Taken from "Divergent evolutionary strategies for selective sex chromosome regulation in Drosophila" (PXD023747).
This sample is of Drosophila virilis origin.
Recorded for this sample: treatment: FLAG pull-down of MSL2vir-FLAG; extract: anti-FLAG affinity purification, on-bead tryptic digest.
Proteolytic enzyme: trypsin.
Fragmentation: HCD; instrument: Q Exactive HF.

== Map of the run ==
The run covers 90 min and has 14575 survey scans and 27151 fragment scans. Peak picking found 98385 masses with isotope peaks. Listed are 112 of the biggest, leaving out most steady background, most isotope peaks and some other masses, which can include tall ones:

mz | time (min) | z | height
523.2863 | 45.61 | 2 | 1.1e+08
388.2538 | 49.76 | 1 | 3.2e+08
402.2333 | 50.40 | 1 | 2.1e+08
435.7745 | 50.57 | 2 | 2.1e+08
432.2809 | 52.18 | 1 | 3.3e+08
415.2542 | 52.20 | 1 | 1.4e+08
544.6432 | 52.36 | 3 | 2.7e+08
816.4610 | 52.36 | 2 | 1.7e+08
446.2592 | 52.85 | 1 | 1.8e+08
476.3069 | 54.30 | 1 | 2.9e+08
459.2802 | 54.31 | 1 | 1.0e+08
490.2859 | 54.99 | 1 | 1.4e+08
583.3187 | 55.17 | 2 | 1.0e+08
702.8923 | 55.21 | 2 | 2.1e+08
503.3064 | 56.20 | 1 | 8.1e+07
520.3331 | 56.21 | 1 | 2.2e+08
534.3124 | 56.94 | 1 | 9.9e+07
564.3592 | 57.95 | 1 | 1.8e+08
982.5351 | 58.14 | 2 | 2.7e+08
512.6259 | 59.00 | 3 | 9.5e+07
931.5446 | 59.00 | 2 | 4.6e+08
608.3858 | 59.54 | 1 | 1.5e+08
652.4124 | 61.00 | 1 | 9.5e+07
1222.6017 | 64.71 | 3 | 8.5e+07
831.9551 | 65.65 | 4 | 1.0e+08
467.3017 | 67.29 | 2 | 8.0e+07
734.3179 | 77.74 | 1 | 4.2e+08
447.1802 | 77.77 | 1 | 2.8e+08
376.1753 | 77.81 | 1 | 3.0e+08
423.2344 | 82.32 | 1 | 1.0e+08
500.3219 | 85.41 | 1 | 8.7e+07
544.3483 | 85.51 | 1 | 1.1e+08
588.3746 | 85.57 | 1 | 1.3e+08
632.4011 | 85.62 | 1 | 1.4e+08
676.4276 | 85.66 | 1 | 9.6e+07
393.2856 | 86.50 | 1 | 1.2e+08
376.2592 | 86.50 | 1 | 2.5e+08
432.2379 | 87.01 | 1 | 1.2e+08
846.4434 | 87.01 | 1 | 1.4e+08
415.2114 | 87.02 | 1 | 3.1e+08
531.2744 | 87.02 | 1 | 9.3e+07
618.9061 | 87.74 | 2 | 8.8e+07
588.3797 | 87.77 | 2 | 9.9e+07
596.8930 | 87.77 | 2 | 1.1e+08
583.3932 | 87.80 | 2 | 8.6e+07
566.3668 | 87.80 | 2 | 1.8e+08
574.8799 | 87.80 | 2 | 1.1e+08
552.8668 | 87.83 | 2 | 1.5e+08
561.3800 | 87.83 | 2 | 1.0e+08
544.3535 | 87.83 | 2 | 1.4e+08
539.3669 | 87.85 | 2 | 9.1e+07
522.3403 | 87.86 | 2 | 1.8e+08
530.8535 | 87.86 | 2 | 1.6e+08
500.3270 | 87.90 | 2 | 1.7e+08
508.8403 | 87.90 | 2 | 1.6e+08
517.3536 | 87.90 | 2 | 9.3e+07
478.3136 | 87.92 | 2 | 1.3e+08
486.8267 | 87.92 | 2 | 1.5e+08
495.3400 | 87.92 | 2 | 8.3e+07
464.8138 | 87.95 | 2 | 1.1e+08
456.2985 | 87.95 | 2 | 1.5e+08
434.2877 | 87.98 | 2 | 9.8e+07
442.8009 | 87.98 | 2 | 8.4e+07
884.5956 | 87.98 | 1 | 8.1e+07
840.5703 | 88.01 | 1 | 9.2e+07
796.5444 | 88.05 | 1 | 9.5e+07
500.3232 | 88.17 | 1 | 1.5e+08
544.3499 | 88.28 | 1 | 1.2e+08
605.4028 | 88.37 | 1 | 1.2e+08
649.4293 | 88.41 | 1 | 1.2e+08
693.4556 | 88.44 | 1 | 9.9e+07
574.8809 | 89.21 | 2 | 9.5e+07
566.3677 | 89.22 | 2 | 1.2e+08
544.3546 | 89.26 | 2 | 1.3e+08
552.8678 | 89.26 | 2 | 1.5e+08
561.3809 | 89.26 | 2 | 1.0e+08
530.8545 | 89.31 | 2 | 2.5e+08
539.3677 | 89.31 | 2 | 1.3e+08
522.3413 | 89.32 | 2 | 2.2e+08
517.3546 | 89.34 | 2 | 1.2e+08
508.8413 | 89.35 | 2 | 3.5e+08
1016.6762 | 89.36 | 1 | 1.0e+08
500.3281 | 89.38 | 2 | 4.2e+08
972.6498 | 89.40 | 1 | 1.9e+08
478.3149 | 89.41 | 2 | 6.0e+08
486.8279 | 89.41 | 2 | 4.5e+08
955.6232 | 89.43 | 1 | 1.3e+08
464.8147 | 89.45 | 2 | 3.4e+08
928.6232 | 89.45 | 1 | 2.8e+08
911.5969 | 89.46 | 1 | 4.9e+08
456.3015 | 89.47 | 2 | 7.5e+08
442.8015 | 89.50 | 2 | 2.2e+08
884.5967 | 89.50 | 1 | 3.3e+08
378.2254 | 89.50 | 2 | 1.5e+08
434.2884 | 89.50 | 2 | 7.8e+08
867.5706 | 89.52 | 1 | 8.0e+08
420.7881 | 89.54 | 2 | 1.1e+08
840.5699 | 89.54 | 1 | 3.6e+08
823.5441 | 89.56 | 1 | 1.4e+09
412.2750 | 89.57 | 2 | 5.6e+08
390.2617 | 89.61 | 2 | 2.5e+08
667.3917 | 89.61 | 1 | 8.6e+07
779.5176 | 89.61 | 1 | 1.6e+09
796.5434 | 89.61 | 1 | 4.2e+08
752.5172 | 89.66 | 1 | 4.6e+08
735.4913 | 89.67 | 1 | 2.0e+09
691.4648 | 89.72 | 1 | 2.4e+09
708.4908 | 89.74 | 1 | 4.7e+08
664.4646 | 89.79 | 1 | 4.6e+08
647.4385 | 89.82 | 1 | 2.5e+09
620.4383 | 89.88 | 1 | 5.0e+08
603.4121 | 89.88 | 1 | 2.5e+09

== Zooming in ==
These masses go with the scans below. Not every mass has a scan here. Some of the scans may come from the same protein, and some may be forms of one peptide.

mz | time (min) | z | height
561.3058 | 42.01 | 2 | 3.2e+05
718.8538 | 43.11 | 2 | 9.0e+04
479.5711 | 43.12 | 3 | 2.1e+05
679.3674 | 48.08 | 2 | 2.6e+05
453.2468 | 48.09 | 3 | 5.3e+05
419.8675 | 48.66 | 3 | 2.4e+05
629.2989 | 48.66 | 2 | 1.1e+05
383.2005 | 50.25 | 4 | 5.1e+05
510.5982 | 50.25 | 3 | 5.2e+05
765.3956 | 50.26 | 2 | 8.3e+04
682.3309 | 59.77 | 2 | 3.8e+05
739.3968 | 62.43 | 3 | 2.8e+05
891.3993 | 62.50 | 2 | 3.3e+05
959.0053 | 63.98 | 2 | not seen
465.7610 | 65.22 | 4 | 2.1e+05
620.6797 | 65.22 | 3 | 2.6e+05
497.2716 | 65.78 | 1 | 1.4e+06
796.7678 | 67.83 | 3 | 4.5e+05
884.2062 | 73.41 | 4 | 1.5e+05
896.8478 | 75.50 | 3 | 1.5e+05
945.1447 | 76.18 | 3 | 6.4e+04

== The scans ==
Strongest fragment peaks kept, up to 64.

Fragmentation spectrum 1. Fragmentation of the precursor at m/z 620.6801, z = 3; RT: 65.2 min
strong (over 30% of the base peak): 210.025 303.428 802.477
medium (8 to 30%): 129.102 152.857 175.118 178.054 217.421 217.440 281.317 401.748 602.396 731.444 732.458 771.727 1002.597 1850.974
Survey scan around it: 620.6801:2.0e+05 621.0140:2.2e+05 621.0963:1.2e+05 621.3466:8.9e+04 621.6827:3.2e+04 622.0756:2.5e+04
Assignments: a2 = 129.102; y1 = 175.118; y7^2 = 401.748; y5 = 602.396; y6 = 731.444; y7 = 802.477; y9 = 1002.597
Possible peptides:
* VGDVKDPFSIAESVLKR - 90%

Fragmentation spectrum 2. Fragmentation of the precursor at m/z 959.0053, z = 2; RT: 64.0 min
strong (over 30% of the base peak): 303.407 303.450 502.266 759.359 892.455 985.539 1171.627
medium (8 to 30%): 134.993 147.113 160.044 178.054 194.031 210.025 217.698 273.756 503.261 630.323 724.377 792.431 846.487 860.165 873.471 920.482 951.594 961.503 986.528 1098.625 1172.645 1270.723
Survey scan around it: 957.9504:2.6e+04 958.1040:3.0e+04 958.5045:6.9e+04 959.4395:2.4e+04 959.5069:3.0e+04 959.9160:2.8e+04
Assignments: y1 = 147.113; y5 = 502.266; y7 = 630.323; y8 = 759.359; y10 = 985.539; y12 = 1171.627; y13 = 1270.723
Possible peptides:
* ATESSGLVSVLIEGAPNSGK with an M+1 precursor - 90%

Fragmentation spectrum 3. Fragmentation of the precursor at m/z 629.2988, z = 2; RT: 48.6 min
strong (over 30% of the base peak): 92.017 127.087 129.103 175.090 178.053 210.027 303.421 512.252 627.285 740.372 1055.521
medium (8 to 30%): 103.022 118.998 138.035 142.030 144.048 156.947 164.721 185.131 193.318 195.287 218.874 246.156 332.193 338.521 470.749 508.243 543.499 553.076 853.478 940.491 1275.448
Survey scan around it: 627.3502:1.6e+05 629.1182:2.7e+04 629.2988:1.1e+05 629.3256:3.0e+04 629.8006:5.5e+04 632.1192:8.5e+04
Assignments: a2 = 175.090; y2 = 246.156; y8^2 = 470.749; y4 = 512.252; y5 = 627.285; y6 = 740.372; y8 = 940.491; y9 = 1055.521
Possible peptides:
* AMDSIIDHEAR - 99%

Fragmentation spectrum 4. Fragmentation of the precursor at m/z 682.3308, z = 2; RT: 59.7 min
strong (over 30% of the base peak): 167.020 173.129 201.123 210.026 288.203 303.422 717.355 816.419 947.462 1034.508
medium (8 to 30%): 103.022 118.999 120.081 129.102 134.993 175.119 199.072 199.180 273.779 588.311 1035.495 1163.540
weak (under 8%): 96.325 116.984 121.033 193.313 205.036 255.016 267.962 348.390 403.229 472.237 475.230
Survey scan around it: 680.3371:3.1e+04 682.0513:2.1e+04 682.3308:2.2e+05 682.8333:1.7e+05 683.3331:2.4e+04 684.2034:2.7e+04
Assignments: a2 = 173.129; y1 = 175.119; b2 = 201.123; y2 = 288.203; y3 = 403.229; y5 = 588.311; y6 = 717.355; y7 = 816.419; y8 = 947.462; y10 = 1163.540
Possible peptides:
* SLESMVENADIR - 99%

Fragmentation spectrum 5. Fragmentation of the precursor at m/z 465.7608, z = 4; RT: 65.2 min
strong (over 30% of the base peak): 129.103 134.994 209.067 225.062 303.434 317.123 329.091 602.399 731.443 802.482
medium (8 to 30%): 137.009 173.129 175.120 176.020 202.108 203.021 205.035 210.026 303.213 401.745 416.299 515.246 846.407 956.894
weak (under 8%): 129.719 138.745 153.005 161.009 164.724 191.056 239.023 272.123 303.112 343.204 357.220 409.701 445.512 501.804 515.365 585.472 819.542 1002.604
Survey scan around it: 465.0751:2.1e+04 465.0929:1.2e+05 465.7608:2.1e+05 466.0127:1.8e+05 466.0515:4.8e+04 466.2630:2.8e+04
The same neutral mass as scan 1, in a different charge state and at about the same time. Shared peaks include that scan's y1, y5, y6, y7, y7^2 and y9.
Assignments: a2 = 129.103; y1 = 175.120; b3 = 272.123; y2 = 303.213; y6-H2O^2 = 357.220; y7^2 = 401.745; y3 = 416.299; y9^2 = 501.804; y4 = 515.365; y5 = 602.399; y6 = 731.443; y7 = 802.482; y9 = 1002.604
Possible peptides:
* VGDVKDPFSIAESVLKR - 99%

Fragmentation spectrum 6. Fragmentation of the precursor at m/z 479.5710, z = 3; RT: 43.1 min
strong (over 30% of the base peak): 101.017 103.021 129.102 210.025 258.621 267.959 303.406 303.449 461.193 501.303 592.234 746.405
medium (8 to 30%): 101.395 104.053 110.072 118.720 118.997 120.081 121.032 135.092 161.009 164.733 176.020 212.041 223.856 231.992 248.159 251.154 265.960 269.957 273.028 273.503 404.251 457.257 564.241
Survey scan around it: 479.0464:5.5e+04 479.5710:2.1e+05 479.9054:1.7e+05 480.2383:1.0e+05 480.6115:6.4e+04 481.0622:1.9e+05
Assignments: imm(M) = 104.053; y1-H2O = 129.102; y2 = 248.159; y5^2 = 251.154; y4 = 404.251; b4 = 461.193; y5 = 501.303; a5 = 564.241; b5 = 592.234; y8 = 746.405
Possible peptides:
* GRSC[Carbamidomethyl]MVGSTPGVTK - 90%

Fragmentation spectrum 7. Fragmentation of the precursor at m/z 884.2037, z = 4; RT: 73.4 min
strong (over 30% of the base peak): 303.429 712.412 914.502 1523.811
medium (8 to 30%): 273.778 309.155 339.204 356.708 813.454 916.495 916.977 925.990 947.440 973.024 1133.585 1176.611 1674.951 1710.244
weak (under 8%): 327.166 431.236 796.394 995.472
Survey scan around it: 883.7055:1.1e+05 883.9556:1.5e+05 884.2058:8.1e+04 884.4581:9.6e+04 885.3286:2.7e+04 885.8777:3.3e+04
Assignments: internal-PGAT = 327.166; y6^2 = 356.708; y3 = 431.236; y6 = 712.412; y7 = 813.454; y8 = 914.502; b18-H2O^2 = 916.495; b19-H2O^2 = 973.024; y10 = 1176.611; b14 = 1523.811
Possible peptides:
* GAVYSIDLLHFHAVPGATIFGGMDFTTPLAQQR with an M+3 precursor - 60%

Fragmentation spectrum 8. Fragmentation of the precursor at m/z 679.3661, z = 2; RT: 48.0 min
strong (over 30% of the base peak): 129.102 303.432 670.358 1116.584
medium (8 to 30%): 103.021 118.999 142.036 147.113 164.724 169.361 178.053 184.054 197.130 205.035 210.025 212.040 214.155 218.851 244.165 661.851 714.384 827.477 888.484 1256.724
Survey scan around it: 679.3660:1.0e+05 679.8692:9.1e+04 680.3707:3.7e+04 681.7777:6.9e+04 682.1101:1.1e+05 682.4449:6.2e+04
Assignments: y1-H2O = 129.102; y1 = 147.113; a2 = 214.155; y2 = 244.165; precursor-H2O^2 = 670.358; y6 = 714.384; y7 = 827.477; y10 = 1116.584
Possible peptides:
* QIGTMLNAREPK - 90%

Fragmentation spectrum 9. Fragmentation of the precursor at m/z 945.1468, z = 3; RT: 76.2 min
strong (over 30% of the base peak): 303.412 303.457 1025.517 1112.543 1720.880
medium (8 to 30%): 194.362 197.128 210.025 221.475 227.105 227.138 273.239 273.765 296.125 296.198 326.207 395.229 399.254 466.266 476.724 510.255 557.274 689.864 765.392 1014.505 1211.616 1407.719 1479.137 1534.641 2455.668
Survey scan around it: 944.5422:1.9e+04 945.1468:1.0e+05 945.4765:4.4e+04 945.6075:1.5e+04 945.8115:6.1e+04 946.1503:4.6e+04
Assignments: internal-VP = 197.128; internal-PE = 227.105; b2 = 227.138; internal-PVV = 296.198; b3 = 326.207; internal-PESPV = 510.255; b5 = 557.274; y7 = 765.392; b9 = 1014.505; y9 = 1025.517; y10 = 1112.543; y11 = 1211.616; y13 = 1407.719; y16 = 1720.880
Possible peptides:
* [Acetyl]-ALVC[Carbamidomethyl]ALTNEVPESPVVSPYSGAVFER - 90%

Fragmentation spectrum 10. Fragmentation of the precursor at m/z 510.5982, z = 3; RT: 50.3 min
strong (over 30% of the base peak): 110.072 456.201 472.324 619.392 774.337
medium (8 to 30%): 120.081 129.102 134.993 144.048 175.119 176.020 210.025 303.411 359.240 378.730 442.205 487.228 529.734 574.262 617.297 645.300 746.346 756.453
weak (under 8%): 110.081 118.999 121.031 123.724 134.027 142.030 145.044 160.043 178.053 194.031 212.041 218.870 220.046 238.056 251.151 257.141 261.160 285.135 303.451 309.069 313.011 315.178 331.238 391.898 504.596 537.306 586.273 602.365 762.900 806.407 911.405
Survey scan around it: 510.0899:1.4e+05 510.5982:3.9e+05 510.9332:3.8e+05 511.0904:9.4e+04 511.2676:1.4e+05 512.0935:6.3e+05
Assignments: imm(H) = 110.072; imm(F) = 120.081; y1 = 175.119; internal-HF-CO = 257.141; internal-FL = 261.160; internal-HF = 285.135; b3 = 315.178; y3 = 359.240; y6^2 = 378.730; b9^2 = 456.201; y4 = 472.324; b5 = 487.228; precursor-H2O^3 = 504.596; b10^2 = 529.734; b6 = 574.262; b11^2 = 586.273; y5-NH3 = 602.365; a7 = 617.297; y5 = 619.392; b7 = 645.300; a8 = 746.346; y6 = 756.453; b8 = 774.337; b9 = 911.405
Possible peptides:
* ASRGDSAEHFLLAR - 99%

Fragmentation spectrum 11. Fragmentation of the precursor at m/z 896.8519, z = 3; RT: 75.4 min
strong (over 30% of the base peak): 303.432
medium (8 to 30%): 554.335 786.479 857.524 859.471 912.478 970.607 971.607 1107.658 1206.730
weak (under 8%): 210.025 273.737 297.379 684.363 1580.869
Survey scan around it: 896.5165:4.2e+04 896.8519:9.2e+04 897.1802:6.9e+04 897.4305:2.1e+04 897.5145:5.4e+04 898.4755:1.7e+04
Assignments: y10^2 = 554.335; b6 = 684.363; y7 = 786.479; y8 = 857.524; b16^2 = 859.471; b8 = 912.478; y9 = 970.607; y9 iso1 = 971.607; y10 = 1107.658; y11 = 1206.730; b15 = 1580.869
Possible peptides:
* ILARDDLDKAADLAVHLAQIVSLAR with an M+1 precursor - 90%

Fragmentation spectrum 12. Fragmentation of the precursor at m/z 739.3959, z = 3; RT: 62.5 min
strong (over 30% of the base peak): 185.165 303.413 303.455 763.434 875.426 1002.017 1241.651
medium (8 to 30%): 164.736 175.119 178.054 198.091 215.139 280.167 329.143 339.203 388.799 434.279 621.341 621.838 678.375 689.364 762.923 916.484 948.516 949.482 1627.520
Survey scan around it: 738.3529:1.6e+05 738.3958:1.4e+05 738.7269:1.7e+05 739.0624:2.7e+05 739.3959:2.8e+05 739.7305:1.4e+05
Assignments: y1 = 175.119; a2 = 185.165; internal-PQI = 339.203; y6 = 689.364; y8 = 875.426; y16^2 = 916.484; y18^2 = 1002.017
Possible peptides:
* IVNGPQILDKYVGESEANIR with an M+1 precursor - 90%

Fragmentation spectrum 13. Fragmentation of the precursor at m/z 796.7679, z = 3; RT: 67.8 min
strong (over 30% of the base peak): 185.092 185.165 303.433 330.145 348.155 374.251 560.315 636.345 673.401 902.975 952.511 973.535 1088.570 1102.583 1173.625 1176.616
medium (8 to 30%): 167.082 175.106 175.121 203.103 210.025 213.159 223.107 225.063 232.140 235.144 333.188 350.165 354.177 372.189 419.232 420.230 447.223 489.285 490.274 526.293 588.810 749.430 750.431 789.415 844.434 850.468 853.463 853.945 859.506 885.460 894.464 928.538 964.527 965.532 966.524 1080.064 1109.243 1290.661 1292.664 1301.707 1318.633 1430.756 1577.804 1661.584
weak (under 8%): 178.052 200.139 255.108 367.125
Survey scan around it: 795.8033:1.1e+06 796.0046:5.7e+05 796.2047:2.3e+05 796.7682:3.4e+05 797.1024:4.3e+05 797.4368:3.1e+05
Assignments: y1 = 175.121; a2 = 185.165; internal-KA = 200.139; b2 = 213.159; y2 = 232.140; y3 = 333.188; internal-GNTV = 372.189; y5 = 560.315; y6 = 673.401; y14^2 = 789.415; y15-H2O^2 = 844.434; y15^2 = 853.463; y8 = 859.506; y16-NH3^2 = 894.464; y16^2 = 902.975; y17^2 = 952.511; y9 = 973.535; y20-NH3^2 = 1080.064; y20^2 = 1088.570; y10 = 1102.583; y11 = 1173.625; y12 = 1301.707; y13 = 1430.756; y14 = 1577.804
Possible peptides:
* VLGNTVVQFEKAENSVLNLTGR - 99%

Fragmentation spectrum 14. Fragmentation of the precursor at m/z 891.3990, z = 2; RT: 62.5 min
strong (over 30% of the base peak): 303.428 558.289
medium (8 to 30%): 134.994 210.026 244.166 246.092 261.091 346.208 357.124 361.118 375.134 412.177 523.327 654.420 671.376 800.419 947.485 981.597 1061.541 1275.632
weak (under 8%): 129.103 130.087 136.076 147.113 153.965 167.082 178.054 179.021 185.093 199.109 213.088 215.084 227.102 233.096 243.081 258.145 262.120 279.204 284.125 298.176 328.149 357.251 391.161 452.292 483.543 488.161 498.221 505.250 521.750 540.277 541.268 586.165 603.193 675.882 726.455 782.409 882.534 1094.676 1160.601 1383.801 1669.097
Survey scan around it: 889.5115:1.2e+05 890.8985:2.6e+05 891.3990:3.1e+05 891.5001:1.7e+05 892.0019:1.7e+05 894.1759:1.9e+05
Assignments: y1-H2O = 129.103; y1-NH3 = 130.087; y1 = 147.113; internal-PD-CO = 185.093; internal-PD = 213.088; a2 = 233.096; b2-H2O = 243.081; internal-MN = 246.092; y2-NH3 = 258.145; b2 = 261.091; internal-NF = 262.120; internal-PDA = 284.125; y3 = 346.208; b3-H2O = 357.124; internal-NMD = 361.118; b3 = 375.134; internal-NFE = 391.161; b4-H2O = 488.161; y5-H2O = 540.277; y5-NH3 = 541.268; y5 = 558.289; b5-H2O = 603.193; y6 = 671.376; y7-H2O = 782.409; y7 = 800.419; y8 = 947.485; y9 = 1061.541; y10 = 1160.601; y11 = 1275.632
Possible peptides:
* EMNMDVNFEIPDAQK with an M+1 precursor - 99%

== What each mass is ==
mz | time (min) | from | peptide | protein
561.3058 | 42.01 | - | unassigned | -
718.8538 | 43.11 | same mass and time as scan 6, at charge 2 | GRSC[Carbamidomethyl]MVGSTPGVTK | Guanine nucleotide-binding protein-like 3 homolog (B4M5J2)
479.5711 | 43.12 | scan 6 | GRSC[Carbamidomethyl]MVGSTPGVTK | Guanine nucleotide-binding protein-like 3 homolog (B4M5J2)
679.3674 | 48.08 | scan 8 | QIGTMLNAREPK | Vesicle-fusing ATPase (B4MBN1)
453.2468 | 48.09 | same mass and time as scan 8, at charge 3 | QIGTMLNAREPK | Vesicle-fusing ATPase (B4MBN1)
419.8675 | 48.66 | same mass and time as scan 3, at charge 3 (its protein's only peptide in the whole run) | AMDSIIDHEAR | AAA+ ATPase domain-containing protein (B4M814) (rests on one peptide)
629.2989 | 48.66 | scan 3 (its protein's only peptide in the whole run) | AMDSIIDHEAR | AAA+ ATPase domain-containing protein (B4M814) (rests on one peptide)
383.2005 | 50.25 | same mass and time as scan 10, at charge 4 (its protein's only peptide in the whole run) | ASRGDSAEHFLLAR | rRNA methyltransferase 2, mitochondrial (B4M4R8) (rests on one peptide)
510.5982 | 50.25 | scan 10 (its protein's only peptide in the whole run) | ASRGDSAEHFLLAR | rRNA methyltransferase 2, mitochondrial (B4M4R8) (rests on one peptide)
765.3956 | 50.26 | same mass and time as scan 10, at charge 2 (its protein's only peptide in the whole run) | ASRGDSAEHFLLAR | rRNA methyltransferase 2, mitochondrial (B4M4R8) (rests on one peptide)
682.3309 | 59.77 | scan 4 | SLESMVENADIR | Guanine nucleotide-binding protein-like 3 homolog (B4M5J2)
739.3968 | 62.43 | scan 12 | IVNGPQILDKYVGESEANIR with an M+1 precursor | Vesicle-fusing ATPase (B4MBN1)
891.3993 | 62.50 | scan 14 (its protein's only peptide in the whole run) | EMNMDVNFEIPDAQK with an M+1 precursor | Succinate--CoA ligase [ADP-forming] subunit beta, mitochondrial (A0A0Q9WFA8) (rests on one peptide)
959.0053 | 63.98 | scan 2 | ATESSGLVSVLIEGAPNSGK with an M+1 precursor | Vesicle-fusing ATPase (B4MBN1)
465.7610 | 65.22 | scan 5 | VGDVKDPFSIAESVLKR | Guanine nucleotide-binding protein-like 3 homolog (B4M5J2)
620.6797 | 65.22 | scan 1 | VGDVKDPFSIAESVLKR | Guanine nucleotide-binding protein-like 3 homolog (B4M5J2)
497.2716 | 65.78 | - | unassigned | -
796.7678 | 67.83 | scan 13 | VLGNTVVQFEKAENSVLNLTGR | Vesicle-fusing ATPase (B4MBN1)
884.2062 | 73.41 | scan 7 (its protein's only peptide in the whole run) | GAVYSIDLLHFHAVPGATIFGGMDFTTPLAQQR with an M+3 precursor (uncertain) | rRNA methyltransferase 2, mitochondrial (B4M4R8), if the peptide is right (rests on one peptide)
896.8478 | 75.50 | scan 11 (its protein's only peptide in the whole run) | ILARDDLDKAADLAVHLAQIVSLAR with an M+1 precursor | Succinate--CoA ligase [ADP-forming] subunit beta, mitochondrial (A0A0Q9WFA8) (rests on one peptide)
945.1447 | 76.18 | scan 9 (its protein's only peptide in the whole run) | [Acetyl]-ALVC[Carbamidomethyl]ALTNEVPESPVVSPYSGAVFER | Pre-mRNA-processing factor 19 (B4LNJ0) (rests on one peptide)

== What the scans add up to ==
- Scans 1, 4, 5 and 6: 3 peptides of Guanine nucleotide-binding protein-like 3 homolog (Dvir\GJ10591, B4M5J2). These scans cover residues 96-107, 290-303 and 345-361 of its 581 residues.
- Scans 2, 8, 12 and 13: 4 peptides of Vesicle-fusing ATPase (Dvir\GJ14275, B4MBN1). These scans cover residues 181-202, 276-307 and 534-553 of its 750 residues.
- Scans 11 and 14: 2 peptides of Succinate--CoA ligase [ADP-forming] subunit beta, mitochondrial (Dvir\GJ23792, A0A0Q9WFA8). These scans cover residues 413-452 of its 473 residues.